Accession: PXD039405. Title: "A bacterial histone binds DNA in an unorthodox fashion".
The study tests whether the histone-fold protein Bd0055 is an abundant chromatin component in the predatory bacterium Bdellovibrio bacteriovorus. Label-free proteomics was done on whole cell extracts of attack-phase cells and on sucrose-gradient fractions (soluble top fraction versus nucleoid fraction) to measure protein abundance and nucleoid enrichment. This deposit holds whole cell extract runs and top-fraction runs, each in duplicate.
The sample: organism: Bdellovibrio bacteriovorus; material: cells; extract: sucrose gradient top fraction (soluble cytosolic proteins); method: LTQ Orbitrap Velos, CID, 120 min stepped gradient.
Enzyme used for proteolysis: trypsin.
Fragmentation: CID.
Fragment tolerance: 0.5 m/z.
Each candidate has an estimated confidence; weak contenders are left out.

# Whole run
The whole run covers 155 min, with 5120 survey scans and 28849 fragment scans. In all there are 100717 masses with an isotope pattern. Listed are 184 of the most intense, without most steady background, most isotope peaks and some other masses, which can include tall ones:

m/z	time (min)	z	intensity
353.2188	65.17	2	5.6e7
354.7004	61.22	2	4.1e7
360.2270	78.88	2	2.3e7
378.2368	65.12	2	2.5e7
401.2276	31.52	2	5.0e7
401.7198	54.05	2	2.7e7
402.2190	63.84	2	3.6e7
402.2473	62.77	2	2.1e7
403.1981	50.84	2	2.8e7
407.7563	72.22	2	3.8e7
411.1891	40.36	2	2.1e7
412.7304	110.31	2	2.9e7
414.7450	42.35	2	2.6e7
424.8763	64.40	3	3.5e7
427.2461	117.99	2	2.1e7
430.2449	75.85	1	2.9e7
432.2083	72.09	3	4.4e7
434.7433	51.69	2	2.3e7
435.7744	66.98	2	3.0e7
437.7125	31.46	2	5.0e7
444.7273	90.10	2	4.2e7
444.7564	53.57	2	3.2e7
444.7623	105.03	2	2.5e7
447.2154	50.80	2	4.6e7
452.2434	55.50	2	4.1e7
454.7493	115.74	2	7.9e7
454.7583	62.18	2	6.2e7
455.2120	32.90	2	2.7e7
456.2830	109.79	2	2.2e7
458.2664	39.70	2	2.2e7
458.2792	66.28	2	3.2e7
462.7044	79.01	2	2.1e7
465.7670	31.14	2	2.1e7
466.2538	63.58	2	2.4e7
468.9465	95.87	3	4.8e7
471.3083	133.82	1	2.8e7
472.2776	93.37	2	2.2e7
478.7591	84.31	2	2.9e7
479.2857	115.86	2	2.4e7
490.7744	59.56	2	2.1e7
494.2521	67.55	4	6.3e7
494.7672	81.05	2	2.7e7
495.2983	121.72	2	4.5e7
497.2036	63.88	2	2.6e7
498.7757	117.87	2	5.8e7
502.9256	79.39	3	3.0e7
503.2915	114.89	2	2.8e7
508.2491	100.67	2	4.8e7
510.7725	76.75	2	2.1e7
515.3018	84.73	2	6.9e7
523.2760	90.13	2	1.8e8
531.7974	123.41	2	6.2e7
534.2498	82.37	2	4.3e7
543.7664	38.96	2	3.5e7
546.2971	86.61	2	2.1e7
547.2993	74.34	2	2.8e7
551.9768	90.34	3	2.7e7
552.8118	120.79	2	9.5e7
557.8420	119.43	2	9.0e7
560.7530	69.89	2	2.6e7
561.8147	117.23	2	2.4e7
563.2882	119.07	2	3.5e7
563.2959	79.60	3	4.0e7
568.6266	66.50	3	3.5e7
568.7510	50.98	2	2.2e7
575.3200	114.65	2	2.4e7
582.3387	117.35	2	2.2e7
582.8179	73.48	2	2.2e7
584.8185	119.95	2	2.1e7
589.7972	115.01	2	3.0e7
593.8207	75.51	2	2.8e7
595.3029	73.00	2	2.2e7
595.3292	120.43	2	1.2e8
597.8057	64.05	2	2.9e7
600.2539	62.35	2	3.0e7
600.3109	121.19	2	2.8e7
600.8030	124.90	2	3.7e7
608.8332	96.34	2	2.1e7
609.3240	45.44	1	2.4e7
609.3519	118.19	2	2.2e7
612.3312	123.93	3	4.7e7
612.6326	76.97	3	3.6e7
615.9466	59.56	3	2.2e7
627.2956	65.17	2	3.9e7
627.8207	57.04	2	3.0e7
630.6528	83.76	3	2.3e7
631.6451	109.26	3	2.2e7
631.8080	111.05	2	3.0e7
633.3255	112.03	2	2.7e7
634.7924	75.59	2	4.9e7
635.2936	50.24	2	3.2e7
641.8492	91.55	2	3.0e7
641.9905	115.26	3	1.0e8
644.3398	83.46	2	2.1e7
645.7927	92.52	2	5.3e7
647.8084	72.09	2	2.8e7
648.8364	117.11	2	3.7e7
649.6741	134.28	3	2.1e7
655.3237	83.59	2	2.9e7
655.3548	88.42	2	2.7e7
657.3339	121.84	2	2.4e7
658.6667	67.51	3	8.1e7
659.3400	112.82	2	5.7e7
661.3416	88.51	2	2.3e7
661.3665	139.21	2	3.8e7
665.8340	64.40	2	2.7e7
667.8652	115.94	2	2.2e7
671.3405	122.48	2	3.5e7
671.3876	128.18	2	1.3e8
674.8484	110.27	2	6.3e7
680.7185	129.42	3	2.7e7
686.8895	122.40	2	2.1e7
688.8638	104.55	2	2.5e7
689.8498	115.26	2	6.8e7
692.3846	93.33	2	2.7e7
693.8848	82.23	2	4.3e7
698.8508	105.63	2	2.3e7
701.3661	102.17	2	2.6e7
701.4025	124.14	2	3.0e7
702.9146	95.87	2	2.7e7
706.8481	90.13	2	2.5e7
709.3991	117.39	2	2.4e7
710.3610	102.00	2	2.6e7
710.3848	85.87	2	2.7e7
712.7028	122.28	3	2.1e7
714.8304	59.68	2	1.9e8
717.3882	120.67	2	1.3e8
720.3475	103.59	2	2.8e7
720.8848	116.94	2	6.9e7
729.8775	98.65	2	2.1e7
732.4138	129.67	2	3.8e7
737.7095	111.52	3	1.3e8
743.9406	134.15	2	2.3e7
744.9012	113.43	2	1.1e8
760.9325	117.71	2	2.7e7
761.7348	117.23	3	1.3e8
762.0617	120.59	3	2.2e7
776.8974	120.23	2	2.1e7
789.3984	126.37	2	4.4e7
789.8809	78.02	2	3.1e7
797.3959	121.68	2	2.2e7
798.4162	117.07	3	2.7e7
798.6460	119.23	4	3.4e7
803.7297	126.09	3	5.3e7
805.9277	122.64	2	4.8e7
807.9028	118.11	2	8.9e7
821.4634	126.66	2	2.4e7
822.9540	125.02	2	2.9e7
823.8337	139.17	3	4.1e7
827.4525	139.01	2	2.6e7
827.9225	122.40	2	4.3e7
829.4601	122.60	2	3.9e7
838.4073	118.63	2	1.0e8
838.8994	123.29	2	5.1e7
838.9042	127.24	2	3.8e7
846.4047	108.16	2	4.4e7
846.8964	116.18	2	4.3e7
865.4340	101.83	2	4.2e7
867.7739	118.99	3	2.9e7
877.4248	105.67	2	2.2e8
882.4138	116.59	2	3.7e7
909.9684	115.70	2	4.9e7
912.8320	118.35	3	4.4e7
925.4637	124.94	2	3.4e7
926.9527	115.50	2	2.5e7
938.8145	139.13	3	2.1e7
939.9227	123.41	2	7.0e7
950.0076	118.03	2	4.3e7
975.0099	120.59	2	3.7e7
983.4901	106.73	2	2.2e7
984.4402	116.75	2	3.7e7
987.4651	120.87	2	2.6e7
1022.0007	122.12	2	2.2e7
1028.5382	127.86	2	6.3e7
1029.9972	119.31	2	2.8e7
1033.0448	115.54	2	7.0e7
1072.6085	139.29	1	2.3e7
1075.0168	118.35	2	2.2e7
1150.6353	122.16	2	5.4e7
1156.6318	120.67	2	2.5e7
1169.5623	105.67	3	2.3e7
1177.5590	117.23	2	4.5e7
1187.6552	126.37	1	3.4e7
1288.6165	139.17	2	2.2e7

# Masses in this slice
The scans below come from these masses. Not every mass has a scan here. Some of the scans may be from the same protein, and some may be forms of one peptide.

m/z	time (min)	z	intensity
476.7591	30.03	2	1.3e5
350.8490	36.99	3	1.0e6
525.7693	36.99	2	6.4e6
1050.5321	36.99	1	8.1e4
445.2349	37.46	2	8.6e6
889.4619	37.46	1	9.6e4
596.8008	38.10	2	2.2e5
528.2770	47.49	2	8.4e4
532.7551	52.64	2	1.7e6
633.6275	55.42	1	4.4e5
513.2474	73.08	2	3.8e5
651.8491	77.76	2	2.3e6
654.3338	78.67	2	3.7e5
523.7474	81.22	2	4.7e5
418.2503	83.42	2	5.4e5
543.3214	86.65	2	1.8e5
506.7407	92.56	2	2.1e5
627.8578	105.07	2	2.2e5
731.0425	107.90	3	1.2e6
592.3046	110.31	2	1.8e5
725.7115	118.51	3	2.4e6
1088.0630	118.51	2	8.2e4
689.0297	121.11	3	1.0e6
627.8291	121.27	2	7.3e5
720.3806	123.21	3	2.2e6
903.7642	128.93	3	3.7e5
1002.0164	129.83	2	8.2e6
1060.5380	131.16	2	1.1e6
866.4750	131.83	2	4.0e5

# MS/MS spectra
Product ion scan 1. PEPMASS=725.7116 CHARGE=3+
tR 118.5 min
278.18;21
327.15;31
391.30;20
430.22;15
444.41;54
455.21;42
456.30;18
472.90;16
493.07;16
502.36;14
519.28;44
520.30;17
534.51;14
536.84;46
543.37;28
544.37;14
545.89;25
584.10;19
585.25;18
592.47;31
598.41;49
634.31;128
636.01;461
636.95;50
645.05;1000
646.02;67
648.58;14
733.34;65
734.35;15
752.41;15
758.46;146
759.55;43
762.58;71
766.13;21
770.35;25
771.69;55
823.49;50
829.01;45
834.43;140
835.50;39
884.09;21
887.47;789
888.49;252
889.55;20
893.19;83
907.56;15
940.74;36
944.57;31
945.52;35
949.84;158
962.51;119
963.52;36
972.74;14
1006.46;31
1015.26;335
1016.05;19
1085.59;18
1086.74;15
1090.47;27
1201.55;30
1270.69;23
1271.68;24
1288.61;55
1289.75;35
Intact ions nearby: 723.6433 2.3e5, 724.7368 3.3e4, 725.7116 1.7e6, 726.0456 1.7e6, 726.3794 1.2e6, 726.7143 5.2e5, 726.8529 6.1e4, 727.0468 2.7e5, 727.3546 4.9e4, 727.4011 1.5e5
First choice: RM[+15.9949]LDILEPTQQTVDQLMK (99%)
From: Small ribosomal subunit protein uS10 (rpsJ, Q6MJ14)
What each peak is: y2 278.18, y3 391.30, b7^2 444.41, y4 519.28, y4 13C 520.30, y9-H2O^2 536.84, b9^2 543.37, y9^2 545.89, b10-H2O^2 598.41, y5 634.31, y11-H2O^2 636.01, y11^2 645.05, y6 733.34, y6 13C 734.35, b6 758.46, b6 13C 759.55, y13^2 766.13, b14^2 829.01, y7 834.43, y7 13C 835.50, b7 887.47, b7 13C 888.49, b15^2 893.19, y8-H2O 944.57, y8-NH3 945.52, b16^2 949.84, y8 962.51, y8 13C 963.52, b17^2 1015.26, b9 1085.59, b9 13C 1086.74, y9 1090.47, y11 1288.61, y11 13C 1289.75

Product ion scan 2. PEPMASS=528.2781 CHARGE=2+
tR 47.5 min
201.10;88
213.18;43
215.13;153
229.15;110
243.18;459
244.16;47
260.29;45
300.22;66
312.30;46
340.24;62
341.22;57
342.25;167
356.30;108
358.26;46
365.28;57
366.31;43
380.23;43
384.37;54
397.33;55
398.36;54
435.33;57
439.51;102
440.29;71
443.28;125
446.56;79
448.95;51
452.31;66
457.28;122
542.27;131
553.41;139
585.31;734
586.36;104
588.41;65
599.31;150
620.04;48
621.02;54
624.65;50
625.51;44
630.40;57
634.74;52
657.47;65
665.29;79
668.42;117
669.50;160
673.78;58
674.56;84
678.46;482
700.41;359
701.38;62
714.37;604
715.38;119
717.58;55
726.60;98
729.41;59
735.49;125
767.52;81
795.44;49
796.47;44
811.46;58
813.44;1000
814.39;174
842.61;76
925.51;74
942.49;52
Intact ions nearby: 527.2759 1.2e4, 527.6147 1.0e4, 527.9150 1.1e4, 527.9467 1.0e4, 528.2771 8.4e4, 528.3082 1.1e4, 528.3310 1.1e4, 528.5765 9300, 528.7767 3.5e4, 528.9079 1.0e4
First choice: IEVEAGPANR (99%)
From: Hemolysin (Bd0200, Q6MR94)
What each peak is: a2 215.13, b2 243.18, b3 342.25, a4 443.28, y4 457.28, b5 542.27, y6 585.31, y6 13C 586.36, b6 599.31, a7 668.42, b7-H2O 678.46, y7 714.37, y7 13C 715.38, b8 767.52, y8-H2O 795.44, y8 813.44, y8 13C 814.39, y9-NH3 925.51, y9 942.49

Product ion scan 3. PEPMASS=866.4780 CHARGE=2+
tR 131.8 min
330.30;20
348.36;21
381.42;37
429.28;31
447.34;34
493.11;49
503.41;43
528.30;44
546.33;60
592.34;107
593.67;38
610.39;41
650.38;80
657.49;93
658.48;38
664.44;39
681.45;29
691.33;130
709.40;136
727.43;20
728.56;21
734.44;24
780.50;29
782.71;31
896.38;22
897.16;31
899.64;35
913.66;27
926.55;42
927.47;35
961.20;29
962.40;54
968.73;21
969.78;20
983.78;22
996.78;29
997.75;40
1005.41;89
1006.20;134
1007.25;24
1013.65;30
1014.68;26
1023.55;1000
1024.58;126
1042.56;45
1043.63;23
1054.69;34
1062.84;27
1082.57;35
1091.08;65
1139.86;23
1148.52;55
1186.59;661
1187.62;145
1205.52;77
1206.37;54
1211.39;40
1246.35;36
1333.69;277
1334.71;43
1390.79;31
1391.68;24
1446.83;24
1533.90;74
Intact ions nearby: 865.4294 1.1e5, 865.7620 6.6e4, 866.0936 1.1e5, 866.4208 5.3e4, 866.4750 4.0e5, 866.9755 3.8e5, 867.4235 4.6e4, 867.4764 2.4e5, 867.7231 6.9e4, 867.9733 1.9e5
First choice: VVSLFYPYIFEVQK (95%)
From: TonB C-terminal domain-containing protein (Bd2790, Q6MJI7)
What each peak is: b5-H2O 528.30, b5 546.33, y5 650.38, a6 681.45, b6-H2O 691.33, b6 709.40, y7 926.55, y8 1023.55, y8 13C 1024.58, b9 1082.57, y9 1186.59, y9 13C 1187.62, y10 1333.69, y10 13C 1334.71, y11 1446.83, y12 1533.90

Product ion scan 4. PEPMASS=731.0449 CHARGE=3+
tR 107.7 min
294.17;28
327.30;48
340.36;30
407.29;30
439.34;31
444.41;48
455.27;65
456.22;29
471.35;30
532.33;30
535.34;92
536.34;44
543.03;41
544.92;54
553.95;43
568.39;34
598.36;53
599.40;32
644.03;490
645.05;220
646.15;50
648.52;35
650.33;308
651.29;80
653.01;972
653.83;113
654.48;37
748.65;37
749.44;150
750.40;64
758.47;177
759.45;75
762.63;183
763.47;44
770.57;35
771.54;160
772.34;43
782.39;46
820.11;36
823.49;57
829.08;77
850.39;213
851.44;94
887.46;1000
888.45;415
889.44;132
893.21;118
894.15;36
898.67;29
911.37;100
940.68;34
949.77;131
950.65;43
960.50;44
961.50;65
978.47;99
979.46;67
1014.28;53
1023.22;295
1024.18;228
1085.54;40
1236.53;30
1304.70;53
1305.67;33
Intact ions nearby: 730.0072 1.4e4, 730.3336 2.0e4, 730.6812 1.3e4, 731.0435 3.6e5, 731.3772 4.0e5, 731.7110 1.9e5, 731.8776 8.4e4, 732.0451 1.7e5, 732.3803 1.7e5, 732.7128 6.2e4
Compared with scan 1, the neutral mass is about 16.00 Da heavier. The peaks in common include that scan's b6, b7, b7^2, b9, b14^2, b15^2 and b16^2. Moved by the same mass, divided by the ion's charge: that scan's b17^2 to 1023.22, y2 to 294.17, y3 to 407.29, y4 to 535.34, y5 to 650.33.
First choice: RM[+15.9949]LDILEPTQQTVDQLM[+15.9949]K (99%)
From: Small ribosomal subunit protein uS10 (rpsJ, Q6MJ14)
What each peak is: y2 294.17, y3 407.29, b7^2 444.41, b4 532.33, y4 535.34, y4 13C 536.34, y9^2 553.95, b10-H2O^2 598.36, y11-H2O^2 644.03, y5 650.33, y5 13C 651.29, y11^2 653.01, y6 749.44, y6 13C 750.40, b6 758.47, b6 13C 759.45, b13-H2O^2 762.63, b13^2 771.54, b14^2 829.08, y7 850.39, y7 13C 851.44, b7 887.46, b7 13C 888.45, b15^2 893.21, b16^2 949.77, y8-H2O 960.50, y8-NH3 961.50, y8 978.47, y8 13C 979.46, b17^2 1023.22, b9 1085.54, y11 1304.70, y11 13C 1305.67

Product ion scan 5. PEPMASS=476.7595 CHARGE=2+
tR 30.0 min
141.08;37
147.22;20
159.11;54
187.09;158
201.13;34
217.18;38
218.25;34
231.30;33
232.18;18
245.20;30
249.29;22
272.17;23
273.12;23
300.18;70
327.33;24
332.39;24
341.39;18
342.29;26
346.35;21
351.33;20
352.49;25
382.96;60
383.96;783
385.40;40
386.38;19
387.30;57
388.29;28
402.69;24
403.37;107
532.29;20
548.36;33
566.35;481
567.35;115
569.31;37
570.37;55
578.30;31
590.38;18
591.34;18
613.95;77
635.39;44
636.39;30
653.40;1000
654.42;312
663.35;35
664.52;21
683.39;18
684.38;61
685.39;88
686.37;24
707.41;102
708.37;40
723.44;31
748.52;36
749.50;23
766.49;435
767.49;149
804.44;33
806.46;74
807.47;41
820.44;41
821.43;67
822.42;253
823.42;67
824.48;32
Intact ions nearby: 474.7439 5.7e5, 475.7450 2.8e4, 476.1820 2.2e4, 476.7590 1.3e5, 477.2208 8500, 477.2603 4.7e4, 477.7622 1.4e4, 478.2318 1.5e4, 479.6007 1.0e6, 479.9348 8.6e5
First choice: EGLYSQKK (80%) or EGLSYQKK (10%)
From: HTH cro/C1-type domain-containing protein (Bd1749, Q6MM90), if the peptide is right
What each peak is for the first candidate: y1 147.22, a2 159.11, b2 187.09, a3 272.17, b3 300.18, y6^2 383.96, y3 403.37, b5-H2O 532.29, y5-H2O 635.39, y5 653.40, y5 13C 654.42, y6-H2O 748.52, y6 766.49, y6 13C 767.49

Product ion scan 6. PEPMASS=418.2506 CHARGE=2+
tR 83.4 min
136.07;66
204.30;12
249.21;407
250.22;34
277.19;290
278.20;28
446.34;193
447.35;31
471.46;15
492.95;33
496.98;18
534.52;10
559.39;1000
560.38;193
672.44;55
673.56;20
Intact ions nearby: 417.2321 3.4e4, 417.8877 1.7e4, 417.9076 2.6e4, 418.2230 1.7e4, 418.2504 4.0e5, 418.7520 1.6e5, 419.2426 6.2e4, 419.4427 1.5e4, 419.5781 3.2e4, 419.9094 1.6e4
First choice: YLIGLEK (99%)
From: HTH cro/C1-type domain-containing protein (Bd1749, Q6MM90)
What each peak is: a2 249.21, b2 277.19, y4 446.34, y5 559.39, b5 560.38, y6 672.44, y6 13C 673.56

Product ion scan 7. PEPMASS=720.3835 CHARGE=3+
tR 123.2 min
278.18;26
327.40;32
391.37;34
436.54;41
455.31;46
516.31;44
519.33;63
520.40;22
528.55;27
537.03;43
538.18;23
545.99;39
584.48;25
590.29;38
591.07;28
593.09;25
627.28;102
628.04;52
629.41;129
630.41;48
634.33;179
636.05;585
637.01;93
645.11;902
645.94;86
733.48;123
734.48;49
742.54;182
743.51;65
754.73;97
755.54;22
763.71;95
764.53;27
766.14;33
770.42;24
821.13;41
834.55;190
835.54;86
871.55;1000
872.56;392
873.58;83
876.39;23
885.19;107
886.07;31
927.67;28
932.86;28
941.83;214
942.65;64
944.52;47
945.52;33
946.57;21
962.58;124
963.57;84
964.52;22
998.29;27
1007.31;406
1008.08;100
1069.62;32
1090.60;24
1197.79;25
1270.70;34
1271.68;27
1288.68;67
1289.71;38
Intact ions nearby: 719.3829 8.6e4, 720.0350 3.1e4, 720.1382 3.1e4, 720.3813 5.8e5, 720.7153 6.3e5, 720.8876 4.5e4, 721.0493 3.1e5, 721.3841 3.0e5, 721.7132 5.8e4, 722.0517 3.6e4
Compared with scan 1, this peptide measures about 15.98 Da lighter. The peaks in common include that scan's y6, y7, y8, y9, y9^2, y11, y11^2 and y13^2. Moved by the same mass, divided by the ion's charge: that scan's b6 to 742.54, b7 to 871.55, b9 to 1069.62, b14^2 to 821.13, b15^2 to 885.19.
First choice: RMLDILEPTQQTVDQLMK (99%)
From: Small ribosomal subunit protein uS10 (rpsJ, Q6MJ14)
What each peak is: y2 278.18, y3 391.37, b4 516.31, y4 519.33, y4 13C 520.40, y9^2 545.99, b5 629.41, b5 13C 630.41, y5 634.33, y11-H2O^2 636.05, y11^2 645.11, y6 733.48, y6 13C 734.48, b6 742.54, b6 13C 743.51, b13-H2O^2 754.73, b13^2 763.71, y13^2 766.14, b14^2 821.13, y7 834.55, y7 13C 835.54, b7 871.55, b7 13C 872.56, b15^2 885.19, b16^2 941.83, y8-H2O 944.52, y8 962.58, y8 13C 963.57, b17^2 1007.31, b9 1069.62, y9 1090.60, b10 1197.79, y11-H2O 1270.70, y11 1288.68, y11 13C 1289.71

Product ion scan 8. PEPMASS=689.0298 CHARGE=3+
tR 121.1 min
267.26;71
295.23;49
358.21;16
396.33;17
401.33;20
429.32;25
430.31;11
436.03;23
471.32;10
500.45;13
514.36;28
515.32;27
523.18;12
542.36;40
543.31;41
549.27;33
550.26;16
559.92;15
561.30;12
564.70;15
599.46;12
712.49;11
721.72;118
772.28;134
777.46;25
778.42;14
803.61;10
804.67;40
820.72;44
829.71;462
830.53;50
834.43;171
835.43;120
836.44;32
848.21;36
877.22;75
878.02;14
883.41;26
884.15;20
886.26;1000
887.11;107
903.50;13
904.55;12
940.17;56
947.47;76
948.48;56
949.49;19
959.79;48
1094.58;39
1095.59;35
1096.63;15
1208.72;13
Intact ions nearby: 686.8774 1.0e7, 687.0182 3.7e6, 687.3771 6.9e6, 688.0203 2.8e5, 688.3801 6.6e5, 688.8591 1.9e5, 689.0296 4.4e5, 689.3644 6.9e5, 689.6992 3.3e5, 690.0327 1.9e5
First choice: unassigned

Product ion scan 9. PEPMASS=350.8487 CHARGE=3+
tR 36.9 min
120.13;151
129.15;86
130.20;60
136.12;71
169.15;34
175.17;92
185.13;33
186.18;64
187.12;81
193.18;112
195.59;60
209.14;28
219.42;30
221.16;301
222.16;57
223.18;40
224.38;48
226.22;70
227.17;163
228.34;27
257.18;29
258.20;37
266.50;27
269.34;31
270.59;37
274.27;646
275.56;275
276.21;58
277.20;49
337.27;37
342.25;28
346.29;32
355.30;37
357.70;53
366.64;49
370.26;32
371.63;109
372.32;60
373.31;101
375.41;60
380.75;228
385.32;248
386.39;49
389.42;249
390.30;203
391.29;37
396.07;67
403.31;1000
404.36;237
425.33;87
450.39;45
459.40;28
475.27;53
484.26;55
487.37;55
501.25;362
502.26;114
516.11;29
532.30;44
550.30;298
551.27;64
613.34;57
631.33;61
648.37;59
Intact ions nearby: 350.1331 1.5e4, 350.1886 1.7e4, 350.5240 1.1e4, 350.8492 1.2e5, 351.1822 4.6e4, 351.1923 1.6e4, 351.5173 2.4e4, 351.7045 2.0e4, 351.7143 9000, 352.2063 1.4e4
First choice: SREQFEVR (99%)
From: Small ribosomal subunit protein uS10 (rpsJ, Q6MJ14)
What each peak is: immonium F 120.13, y1 175.17, b3^2 187.12, b2-H2O 226.22, b2-NH3 227.17, y2 274.27, y4^2 275.56, b3 373.31, y3-H2O 385.32, y3-H2O 13C 386.39, b6^2 389.42, y3 403.31, b4 501.25, b4 13C 502.26, y4 550.30, y4 13C 551.27, b5 648.37

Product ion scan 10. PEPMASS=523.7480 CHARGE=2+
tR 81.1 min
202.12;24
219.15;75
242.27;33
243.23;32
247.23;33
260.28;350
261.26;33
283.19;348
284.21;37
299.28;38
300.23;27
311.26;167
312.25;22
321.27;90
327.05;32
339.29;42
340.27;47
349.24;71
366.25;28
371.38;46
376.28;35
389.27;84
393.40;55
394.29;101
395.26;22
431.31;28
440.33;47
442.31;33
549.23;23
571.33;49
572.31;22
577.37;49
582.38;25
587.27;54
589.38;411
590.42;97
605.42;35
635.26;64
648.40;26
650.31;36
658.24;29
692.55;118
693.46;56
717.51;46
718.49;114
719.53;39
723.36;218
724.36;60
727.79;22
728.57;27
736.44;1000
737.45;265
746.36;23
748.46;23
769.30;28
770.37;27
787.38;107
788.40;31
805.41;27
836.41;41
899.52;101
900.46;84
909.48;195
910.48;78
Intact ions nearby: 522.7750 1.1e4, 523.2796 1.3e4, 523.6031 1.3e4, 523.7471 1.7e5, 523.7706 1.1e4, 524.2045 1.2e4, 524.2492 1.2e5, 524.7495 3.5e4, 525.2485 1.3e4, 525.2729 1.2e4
First choice: M[+15.9949]YFEAELK (99%)
From: Putative methylmalonyl-CoA decarboxylase, gamma-subunit (Bd3862, Q6MGR2)
What each peak is: y2-H2O 242.27, y2 260.28, a2 283.19, b2 311.26, y3-H2O 371.38, y3 389.27, y4-H2O 442.31, y5-H2O 571.33, b4 587.27, y5 589.38, y5 13C 590.42, b5 658.24, y6-H2O 718.49, y6-H2O 13C 719.53, y6 736.44, y6 13C 737.45, b6-H2O 769.30, b6 787.38, b6 13C 788.40, y7 899.52, b7 900.46

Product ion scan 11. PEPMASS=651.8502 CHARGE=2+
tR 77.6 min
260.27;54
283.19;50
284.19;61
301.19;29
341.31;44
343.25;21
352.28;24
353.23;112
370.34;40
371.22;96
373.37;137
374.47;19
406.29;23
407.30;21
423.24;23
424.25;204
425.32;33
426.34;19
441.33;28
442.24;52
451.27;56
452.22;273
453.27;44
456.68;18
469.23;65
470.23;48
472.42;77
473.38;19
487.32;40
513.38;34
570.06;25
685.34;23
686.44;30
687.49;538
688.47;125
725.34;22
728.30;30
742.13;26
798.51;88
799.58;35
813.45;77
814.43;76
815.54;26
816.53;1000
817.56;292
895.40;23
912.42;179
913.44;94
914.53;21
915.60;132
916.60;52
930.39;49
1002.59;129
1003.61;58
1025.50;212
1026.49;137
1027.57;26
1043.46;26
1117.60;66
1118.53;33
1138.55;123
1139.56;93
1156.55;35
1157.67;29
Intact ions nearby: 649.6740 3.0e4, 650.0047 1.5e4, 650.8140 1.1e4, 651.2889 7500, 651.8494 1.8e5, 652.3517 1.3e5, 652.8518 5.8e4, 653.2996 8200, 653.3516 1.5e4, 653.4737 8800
First choice: QGDSVESGAVLIK (99%)
From: Putative methylmalonyl-CoA decarboxylase, gamma-subunit (Bd3862, Q6MGR2)
What each peak is: y2 260.27, b3-H2O 283.19, b3-NH3 284.19, b3 301.19, b4-NH3 371.22, y3 373.37, y3 13C 374.47, b5-H2O 469.23, y4 472.42, y4 13C 473.38, b5 487.32, b7-H2O 685.34, y7 687.49, y7 13C 688.47, y8-H2O 798.51, b9-H2O 813.45, y8 816.53, y8 13C 817.56, b10-H2O 912.42, y9 915.60, y9 13C 916.60, b10 930.39, y10 1002.59, y10 13C 1003.61, b11-H2O 1025.50, b11 1043.46, y11 1117.60, y11 13C 1118.53, b12-H2O 1138.55, b12 1156.55

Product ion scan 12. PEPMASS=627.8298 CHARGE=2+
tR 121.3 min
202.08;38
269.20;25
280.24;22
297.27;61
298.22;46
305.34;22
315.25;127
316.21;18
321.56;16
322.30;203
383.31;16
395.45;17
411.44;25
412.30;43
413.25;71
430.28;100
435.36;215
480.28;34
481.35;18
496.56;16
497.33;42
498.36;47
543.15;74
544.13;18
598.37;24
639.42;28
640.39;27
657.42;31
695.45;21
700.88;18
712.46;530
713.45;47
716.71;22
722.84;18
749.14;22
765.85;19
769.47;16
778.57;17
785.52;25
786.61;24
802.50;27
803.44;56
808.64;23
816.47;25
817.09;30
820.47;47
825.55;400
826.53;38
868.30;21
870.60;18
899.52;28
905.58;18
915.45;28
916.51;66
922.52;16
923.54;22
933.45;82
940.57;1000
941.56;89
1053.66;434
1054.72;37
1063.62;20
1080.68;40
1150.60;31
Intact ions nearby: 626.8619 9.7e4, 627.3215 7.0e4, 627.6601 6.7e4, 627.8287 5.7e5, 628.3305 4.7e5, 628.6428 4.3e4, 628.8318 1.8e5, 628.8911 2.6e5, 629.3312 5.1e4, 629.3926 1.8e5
First choice: NSLDLNYIFR (99%)
From: Cholesterol oxidase (choA, Q6MPV4)
What each peak is: b2 202.08, b3-H2O 297.27, y2-NH3 305.34, b3 315.25, y2 322.30, b4-H2O 412.30, b4-NH3 413.25, b4 430.28, y3 435.36, y4 598.37, b6-H2O 639.42, b6 657.42, y5-NH3 695.45, y5 712.46, y5 13C 713.45, b7-H2O 802.50, b7-NH3 803.44, b7 820.47, y6 825.55, y6 13C 826.53, b8-H2O 915.45, b8-NH3 916.51, y7-H2O 922.52, y7-NH3 923.54, b8 933.45, y7 940.57, y7 13C 941.56, y8 1053.66, y8 13C 1054.72, b9-NH3 1063.62, b9 1080.68

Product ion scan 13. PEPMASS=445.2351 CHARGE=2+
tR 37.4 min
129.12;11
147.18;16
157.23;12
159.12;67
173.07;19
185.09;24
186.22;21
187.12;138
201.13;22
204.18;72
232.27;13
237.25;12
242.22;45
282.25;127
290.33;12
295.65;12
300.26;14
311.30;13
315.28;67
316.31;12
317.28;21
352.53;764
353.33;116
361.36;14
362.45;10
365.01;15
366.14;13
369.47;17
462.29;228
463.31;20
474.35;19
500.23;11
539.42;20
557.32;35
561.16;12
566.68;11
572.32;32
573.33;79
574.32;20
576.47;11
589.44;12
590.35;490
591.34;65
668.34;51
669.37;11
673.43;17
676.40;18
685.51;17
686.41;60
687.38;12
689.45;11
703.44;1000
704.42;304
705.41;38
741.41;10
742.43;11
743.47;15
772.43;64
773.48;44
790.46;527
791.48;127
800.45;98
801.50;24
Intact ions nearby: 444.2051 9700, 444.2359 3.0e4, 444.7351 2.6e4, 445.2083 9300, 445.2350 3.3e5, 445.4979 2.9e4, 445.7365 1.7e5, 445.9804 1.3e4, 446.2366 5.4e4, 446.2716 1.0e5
First choice: VSLQEEGK (99%)
From: Putative methylmalonyl-CoA decarboxylase, gamma-subunit (Bd3862, Q6MGR2)
What each peak is: a2 159.12, b2 187.12, y2 204.18, b3-H2O 282.25, y3-H2O 315.28, y6^2 352.53, y4 462.29, y4 13C 463.31, b5 557.32, y5-H2O 572.32, y5-NH3 573.33, y5-NH3 13C 574.32, y5 590.35, y5 13C 591.34, b6-H2O 668.34, y6 703.44, y6 13C 704.42, y7-H2O 772.43, y7 790.46, y7 13C 791.48

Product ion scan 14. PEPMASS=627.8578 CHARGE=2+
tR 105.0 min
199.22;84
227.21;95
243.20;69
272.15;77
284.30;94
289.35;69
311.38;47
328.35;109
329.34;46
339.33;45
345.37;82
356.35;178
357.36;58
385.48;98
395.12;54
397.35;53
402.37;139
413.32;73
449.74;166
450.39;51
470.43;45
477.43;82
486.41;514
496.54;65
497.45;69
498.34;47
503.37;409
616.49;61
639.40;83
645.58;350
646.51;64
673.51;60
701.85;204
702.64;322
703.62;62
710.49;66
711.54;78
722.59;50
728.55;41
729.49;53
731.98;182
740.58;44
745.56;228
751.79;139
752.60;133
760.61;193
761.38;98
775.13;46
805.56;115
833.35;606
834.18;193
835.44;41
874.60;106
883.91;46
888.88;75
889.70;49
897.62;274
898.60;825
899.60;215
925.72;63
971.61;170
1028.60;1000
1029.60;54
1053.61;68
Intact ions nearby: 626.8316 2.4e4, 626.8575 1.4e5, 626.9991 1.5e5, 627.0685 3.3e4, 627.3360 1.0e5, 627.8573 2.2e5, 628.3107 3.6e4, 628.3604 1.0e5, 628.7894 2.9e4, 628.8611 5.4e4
First choice: ILGPEELTLNR (99%)
From: HTH cro/C1-type domain-containing protein (Bd1749, Q6MM90)
What each peak is: a2 199.22, b2 227.21, y2-NH3 272.15, b3 284.30, y2 289.35, y3 402.37, y8-H2O^2 477.43, y8^2 or y4-NH3 486.41, y4 503.37, y5 616.49, b6 639.40, y6-NH3 728.55, y6 745.56, y7 874.60, y8 971.61, y9 1028.60, y9 13C 1029.60

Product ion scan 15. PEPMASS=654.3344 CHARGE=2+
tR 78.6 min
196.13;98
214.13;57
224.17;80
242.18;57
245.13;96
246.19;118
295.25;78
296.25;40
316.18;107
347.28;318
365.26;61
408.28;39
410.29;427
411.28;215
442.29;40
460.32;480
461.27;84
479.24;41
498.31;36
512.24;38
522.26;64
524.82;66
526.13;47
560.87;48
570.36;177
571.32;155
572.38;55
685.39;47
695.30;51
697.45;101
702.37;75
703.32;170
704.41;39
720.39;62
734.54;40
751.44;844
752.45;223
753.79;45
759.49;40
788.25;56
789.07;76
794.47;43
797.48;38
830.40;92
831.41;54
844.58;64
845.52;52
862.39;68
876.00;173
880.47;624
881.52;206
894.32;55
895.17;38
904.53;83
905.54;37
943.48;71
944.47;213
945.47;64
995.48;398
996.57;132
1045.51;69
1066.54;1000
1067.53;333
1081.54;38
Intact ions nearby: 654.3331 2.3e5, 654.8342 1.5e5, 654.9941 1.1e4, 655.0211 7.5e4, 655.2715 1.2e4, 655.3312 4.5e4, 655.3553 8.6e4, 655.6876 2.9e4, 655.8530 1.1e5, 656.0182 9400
First choice: QIADEYQLTAR (99%)
From: HTH cro/C1-type domain-containing protein (Bd1749, Q6MM90)
What each peak is: a2 214.13, b2-H2O 224.17, b2 242.18, y2 246.19, b3-H2O 295.25, y3 347.28, b4-H2O 410.29, y4-H2O 442.29, y4 460.32, y4 13C 461.27, y8^2 498.31, y5-H2O 570.36, b6-H2O 702.37, b6-NH3 703.32, b6-NH3 13C 704.41, b6 720.39, y6 751.44, y6 13C 752.45, b7-H2O 830.40, y7-H2O 862.39, y7 880.47, y7 13C 881.52, b8-H2O 943.48, b8-NH3 944.47, b8-NH3 13C 945.47, y8 995.48, y8 13C 996.57, b9-NH3 1045.51, y9 1066.54, y9 13C 1067.53

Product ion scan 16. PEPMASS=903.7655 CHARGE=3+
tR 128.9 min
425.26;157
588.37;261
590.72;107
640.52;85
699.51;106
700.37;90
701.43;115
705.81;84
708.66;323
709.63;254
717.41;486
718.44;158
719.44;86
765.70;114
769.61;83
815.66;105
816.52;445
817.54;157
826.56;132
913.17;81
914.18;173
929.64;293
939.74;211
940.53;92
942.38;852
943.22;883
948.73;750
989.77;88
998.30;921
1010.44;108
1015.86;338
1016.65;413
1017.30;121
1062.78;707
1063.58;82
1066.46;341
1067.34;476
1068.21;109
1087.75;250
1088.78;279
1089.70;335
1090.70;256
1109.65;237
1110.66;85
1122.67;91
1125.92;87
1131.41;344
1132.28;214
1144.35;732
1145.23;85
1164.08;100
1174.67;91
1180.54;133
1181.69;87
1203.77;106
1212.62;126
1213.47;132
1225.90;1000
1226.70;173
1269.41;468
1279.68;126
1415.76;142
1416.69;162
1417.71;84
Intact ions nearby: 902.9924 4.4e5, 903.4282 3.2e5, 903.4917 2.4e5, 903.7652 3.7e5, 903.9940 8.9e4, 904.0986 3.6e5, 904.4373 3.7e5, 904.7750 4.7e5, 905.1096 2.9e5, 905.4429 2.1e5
First choice: no reliable match

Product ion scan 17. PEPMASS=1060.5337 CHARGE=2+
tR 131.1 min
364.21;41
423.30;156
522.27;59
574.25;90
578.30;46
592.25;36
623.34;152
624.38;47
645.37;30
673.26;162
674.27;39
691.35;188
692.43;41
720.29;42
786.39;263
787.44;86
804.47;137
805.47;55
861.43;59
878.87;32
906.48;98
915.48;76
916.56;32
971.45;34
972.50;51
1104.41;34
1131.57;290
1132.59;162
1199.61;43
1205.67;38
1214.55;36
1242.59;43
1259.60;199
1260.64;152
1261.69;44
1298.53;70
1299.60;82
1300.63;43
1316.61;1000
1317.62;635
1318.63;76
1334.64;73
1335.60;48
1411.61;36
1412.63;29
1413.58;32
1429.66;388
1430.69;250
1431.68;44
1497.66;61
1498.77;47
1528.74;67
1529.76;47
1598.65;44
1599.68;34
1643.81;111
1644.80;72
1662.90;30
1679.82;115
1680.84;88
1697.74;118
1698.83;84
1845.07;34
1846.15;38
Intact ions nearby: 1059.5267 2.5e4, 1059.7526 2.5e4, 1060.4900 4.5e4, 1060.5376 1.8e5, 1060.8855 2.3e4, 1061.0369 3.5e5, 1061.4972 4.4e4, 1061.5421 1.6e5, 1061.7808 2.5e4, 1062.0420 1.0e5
First choice: SYLIDVIGQDTEYTVFTR (99%)
From: Putative methylmalonyl-CoA decarboxylase, gamma-subunit (Bd3862, Q6MGR2)
What each peak is: b3 364.21, y3 423.30, y4 522.27, b5-H2O 574.25, b5 592.25, y5 623.34, y5 13C 624.38, b6-H2O 673.26, b6-H2O 13C 674.27, b6 691.35, b6 13C 692.43, y6 786.39, y6 13C 787.44, b7 804.47, b7 13C 805.47, b8 861.43, y15^2 878.87, y7 915.48, y7 13C 916.56, b9-H2O 971.45, b9-NH3 972.50, b10 1104.41, y9 1131.57, y9 13C 1132.59, b11 1205.67, y10-NH3 1242.59, y10 1259.60, y10 13C 1260.64, y11-H2O 1298.53, y11-NH3 1299.60, y11-NH3 13C 1300.63, y11 1316.61, y11 13C 1317.62, b12 1334.64, b12 13C 1335.60, y12-H2O 1411.61, y12 1429.66, y12 13C 1430.69, b13 1497.66, b13 13C 1498.77, y13 1528.74, y13 13C 1529.76, b14 1598.65, b14 13C 1599.68, y14 1643.81, y14 13C 1644.80, b15-H2O 1679.82, b15 1697.74, b15 13C 1698.83

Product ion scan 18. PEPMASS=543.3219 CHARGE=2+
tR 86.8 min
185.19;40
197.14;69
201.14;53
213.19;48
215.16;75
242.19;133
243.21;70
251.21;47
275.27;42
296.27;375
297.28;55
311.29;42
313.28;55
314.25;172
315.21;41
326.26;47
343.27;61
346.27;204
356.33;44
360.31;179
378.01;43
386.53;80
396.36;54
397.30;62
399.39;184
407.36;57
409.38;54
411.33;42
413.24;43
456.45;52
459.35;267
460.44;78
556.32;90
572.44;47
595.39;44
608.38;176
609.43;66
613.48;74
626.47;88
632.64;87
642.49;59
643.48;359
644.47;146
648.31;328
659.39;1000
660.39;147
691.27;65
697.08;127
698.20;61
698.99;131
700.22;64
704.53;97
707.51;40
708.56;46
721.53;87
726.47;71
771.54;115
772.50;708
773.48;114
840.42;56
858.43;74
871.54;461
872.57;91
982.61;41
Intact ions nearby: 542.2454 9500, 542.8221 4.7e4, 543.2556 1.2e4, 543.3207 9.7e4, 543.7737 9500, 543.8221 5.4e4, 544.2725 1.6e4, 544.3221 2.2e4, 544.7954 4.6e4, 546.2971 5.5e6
First choice: LTVIEGINAR (99%)
From: Hemolysin (Bd0200, Q6MR94)
What each peak is: b2-H2O 197.14, b2 215.16, b3-H2O 296.27, b3 314.25, y3-NH3 343.27, y3 360.31, a4 399.39, b4-H2O 409.38, b5 556.32, b6-H2O 595.39, b6 613.48, y6 659.39, y6 13C 660.39, b7-H2O 708.56, b7 726.47, y7 772.50, y7 13C 773.48, y8 871.54, y8 13C 872.57

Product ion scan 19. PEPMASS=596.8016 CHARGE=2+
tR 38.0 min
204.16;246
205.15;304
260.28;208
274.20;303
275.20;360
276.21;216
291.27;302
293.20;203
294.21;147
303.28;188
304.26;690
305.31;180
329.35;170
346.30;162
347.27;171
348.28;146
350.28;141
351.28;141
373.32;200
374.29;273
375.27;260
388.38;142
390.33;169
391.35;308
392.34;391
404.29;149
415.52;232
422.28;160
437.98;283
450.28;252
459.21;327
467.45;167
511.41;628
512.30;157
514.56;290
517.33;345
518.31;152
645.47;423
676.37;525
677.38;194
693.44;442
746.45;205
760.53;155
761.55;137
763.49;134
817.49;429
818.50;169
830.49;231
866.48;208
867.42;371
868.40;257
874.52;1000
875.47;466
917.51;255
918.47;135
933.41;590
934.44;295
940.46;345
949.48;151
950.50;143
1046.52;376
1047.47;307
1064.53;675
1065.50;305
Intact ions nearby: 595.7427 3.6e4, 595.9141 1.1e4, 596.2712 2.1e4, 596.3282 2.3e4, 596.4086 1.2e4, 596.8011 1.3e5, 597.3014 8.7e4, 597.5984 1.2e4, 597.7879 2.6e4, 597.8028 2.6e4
First choice: unknown

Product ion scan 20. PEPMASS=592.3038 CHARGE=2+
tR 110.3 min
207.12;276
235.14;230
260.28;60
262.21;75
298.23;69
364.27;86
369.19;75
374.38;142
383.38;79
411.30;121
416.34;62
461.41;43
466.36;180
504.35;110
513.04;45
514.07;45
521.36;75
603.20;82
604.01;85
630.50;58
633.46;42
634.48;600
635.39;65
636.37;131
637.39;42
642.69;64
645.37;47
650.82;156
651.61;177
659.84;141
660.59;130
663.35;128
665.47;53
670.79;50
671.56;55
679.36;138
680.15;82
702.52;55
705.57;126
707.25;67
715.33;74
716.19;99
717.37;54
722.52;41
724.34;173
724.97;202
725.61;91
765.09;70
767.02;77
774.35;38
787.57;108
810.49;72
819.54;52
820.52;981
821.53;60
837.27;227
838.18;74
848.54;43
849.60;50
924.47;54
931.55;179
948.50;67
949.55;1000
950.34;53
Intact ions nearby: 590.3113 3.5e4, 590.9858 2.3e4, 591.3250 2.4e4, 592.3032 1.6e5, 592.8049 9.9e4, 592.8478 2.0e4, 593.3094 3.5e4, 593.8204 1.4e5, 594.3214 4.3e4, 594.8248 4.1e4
First choice: AYIEGFENLK (50%)
From: Transferase, LIC12162 family (LIC_12162, Q72QF0, Leptospira interrogans), if the peptide is right
What each peak is: a2 207.12, b2 235.14, y2 260.28, y3 374.38, y5-NH3 633.46, b6-H2O 663.35, b7 810.49, y7-NH3 819.54, b8 924.47, y8-H2O 931.55, y8 949.55

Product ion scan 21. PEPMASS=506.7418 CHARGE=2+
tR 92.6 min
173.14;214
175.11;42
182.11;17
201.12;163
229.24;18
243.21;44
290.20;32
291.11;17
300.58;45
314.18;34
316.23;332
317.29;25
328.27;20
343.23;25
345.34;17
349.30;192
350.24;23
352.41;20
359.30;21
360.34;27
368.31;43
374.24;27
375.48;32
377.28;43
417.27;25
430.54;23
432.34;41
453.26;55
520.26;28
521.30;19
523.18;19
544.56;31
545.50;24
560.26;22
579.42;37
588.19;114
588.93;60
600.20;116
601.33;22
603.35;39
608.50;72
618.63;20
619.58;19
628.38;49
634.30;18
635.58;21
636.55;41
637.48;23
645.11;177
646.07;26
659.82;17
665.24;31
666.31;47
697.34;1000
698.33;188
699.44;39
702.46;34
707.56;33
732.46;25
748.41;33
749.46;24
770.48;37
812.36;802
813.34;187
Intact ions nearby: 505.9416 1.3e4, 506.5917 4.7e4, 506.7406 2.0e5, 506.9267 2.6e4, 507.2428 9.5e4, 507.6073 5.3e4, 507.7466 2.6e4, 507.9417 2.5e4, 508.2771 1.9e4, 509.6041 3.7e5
First choice: SLDPFYDR (99%)
From: Cholesterol oxidase (choA, Q6MPV4)
What each peak is: a2 173.14, y1 175.11, b2 201.12, y2 290.20, b3 316.23, y5^2 349.30, y3 453.26, b5 560.26, y4 600.20, y4 13C 601.33, y5 697.34, y5 13C 698.33, y6 812.36, y6 13C 813.34

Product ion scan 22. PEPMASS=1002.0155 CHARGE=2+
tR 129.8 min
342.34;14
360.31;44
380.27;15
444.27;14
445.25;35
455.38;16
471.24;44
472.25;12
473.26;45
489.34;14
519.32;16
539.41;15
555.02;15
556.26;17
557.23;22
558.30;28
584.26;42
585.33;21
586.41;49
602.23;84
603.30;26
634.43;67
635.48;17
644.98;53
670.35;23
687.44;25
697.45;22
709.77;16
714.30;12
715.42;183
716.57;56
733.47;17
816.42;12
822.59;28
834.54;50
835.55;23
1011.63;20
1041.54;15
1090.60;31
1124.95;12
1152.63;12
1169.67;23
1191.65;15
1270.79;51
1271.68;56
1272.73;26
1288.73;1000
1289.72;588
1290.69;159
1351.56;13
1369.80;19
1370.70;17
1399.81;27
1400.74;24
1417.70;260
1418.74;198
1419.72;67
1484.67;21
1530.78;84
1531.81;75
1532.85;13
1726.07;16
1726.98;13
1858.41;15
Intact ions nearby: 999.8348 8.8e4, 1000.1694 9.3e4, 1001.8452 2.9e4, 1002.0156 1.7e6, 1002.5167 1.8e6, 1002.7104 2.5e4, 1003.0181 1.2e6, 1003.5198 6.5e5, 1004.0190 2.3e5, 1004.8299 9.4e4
Against scan 7, this peptide measures about 156.11 Da lighter. Shared peaks include that scan's y4, y5, y6, y7, y9, y11 and y11^2. Moved by the same mass: that scan's b4 to 360.31 (b3 here), b5 to 473.26 (b4 here), b6 to 586.41 (b5 here), b7 to 715.42 (b6 here).
First choice: MLDILEPTQQTVDQLMK (99%)
From: Small ribosomal subunit protein uS10 (rpsJ, Q6MJ14)
What each peak is: b3 360.31, a4 445.25, b4 473.26, y4 519.32, a5 558.30, b5 586.41, y5 634.43, y5 13C 635.48, y11^2 644.98, a6 687.44, b6-H2O 697.45, b6 715.42, b6 13C 716.57, y6 733.47, y14^2 822.59, y7 834.54, y7 13C 835.55, y9 1090.60, b10-NH3 1152.63, b10 1169.67, y11-NH3 1271.68, y11-NH3 13C 1272.73, y11 1288.73, y11 13C 1289.72, b12 1369.80, b12 13C 1370.70, y12-H2O 1399.81, y12 1417.70, y12 13C 1418.74, b13 1484.67, y13 1530.78, y13 13C 1531.81

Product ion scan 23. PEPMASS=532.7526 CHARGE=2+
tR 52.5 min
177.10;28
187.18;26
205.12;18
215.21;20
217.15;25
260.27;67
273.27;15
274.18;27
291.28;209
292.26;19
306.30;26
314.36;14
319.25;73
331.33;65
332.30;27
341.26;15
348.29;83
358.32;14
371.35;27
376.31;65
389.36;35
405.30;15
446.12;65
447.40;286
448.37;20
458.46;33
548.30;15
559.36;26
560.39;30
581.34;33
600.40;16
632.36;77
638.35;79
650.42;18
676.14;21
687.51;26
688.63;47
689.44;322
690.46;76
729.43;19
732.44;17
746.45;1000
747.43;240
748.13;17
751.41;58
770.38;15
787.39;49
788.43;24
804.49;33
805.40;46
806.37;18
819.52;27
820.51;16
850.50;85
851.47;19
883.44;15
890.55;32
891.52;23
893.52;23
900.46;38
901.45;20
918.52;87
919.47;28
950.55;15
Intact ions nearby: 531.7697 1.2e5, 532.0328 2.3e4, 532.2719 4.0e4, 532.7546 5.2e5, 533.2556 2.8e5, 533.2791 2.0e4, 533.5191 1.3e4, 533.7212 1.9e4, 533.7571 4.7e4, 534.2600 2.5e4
First choice: GGGFGGDQELK (99%)
From: Putative methylmalonyl-CoA decarboxylase, gamma-subunit (Bd3862, Q6MGR2)
What each peak is: y2 260.27, a4 291.28, b4 319.25, a5 348.29, y3-H2O 371.35, b5 376.31, y3 389.36, y8^2 447.40, b7 548.30, y5 632.36, y6 689.44, y6 13C 690.46, y7 746.45, y7 13C 747.43, b9-H2O 787.39, b9 805.40, b9 13C 806.37, y8 893.52, b10-H2O 900.46, b10 918.52, b10 13C 919.47

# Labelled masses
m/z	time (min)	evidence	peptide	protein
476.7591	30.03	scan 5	EGLYSQKK (uncertain)	HTH cro/C1-type domain-containing protein (Q6MM90), if the peptide is right
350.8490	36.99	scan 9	SREQFEVR	rpsJ
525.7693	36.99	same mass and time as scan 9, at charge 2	SREQFEVR	rpsJ
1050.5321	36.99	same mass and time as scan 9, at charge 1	SREQFEVR	rpsJ
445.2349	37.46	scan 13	VSLQEEGK	Putative methylmalonyl-CoA decarboxylase, gamma-subunit (Q6MGR2)
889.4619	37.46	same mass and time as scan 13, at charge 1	VSLQEEGK	Putative methylmalonyl-CoA decarboxylase, gamma-subunit (Q6MGR2)
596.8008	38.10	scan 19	unknown	-
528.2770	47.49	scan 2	IEVEAGPANR	Hemolysin (Q6MR94)
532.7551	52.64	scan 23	GGGFGGDQELK	Putative methylmalonyl-CoA decarboxylase, gamma-subunit (Q6MGR2)
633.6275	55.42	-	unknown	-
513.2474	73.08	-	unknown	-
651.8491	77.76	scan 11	QGDSVESGAVLIK	Putative methylmalonyl-CoA decarboxylase, gamma-subunit (Q6MGR2)
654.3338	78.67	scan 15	QIADEYQLTAR	HTH cro/C1-type domain-containing protein (Q6MM90)
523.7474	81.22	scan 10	M[+15.9949]YFEAELK	Putative methylmalonyl-CoA decarboxylase, gamma-subunit (Q6MGR2)
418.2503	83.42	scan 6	YLIGLEK	HTH cro/C1-type domain-containing protein (Q6MM90)
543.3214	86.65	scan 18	LTVIEGINAR	Hemolysin (Q6MR94)
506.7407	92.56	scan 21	SLDPFYDR	choA
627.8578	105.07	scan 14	ILGPEELTLNR	HTH cro/C1-type domain-containing protein (Q6MM90)
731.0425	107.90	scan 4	RM[+15.9949]LDILEPTQQTVDQLM[+15.9949]K	rpsJ
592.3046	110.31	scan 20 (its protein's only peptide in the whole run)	AYIEGFENLK (only a guess)	Transferase, LIC12162 family (Q72QF0), if the peptide is right (rests on one peptide)
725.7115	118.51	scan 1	RM[+15.9949]LDILEPTQQTVDQLMK	rpsJ
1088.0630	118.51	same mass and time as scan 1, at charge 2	RM[+15.9949]LDILEPTQQTVDQLMK	rpsJ
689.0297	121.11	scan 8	unknown	-
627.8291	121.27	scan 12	NSLDLNYIFR	choA
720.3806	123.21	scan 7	RMLDILEPTQQTVDQLMK	rpsJ
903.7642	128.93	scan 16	unknown	-
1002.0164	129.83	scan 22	MLDILEPTQQTVDQLMK	rpsJ
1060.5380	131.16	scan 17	SYLIDVIGQDTEYTVFTR	Putative methylmalonyl-CoA decarboxylase, gamma-subunit (Q6MGR2)
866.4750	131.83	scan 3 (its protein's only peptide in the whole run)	VVSLFYPYIFEVQK	TonB C-terminal domain-containing protein (Q6MJI7) (rests on one peptide)

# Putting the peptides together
- Scans 1, 4, 7, 9 and 22: 3 peptides of Small ribosomal subunit protein uS10 (rpsJ, Q6MJ14). These scans cover residues 61-68 and 72-89 of its 105 residues.
- Scans 2 and 18: 2 peptides of Hemolysin (Bd0200, Q6MR94). These scans cover residues 58-67 and 134-143 of its 258 residues.
- Scans 6, 14 and 15: 3 peptides of HTH cro/C1-type domain-containing protein (Bd1749, Q6MM90). These scans cover residues 41-51, 109-119 and 124-130 of its 269 residues. Scan 5 may belong here too.
- Scans 10, 11, 13, 17 and 23: 5 peptides of Putative methylmalonyl-CoA decarboxylase, gamma-subunit (Bd3862, Q6MGR2). These scans cover residues 1-8, 25-32, 59-76, 98-108 and 159-171 of its 175 residues.
- Scans 12 and 21: 2 peptides of Cholesterol oxidase (choA, Q6MPV4). These scans cover residues 115-122 and 213-222 of its 562 residues.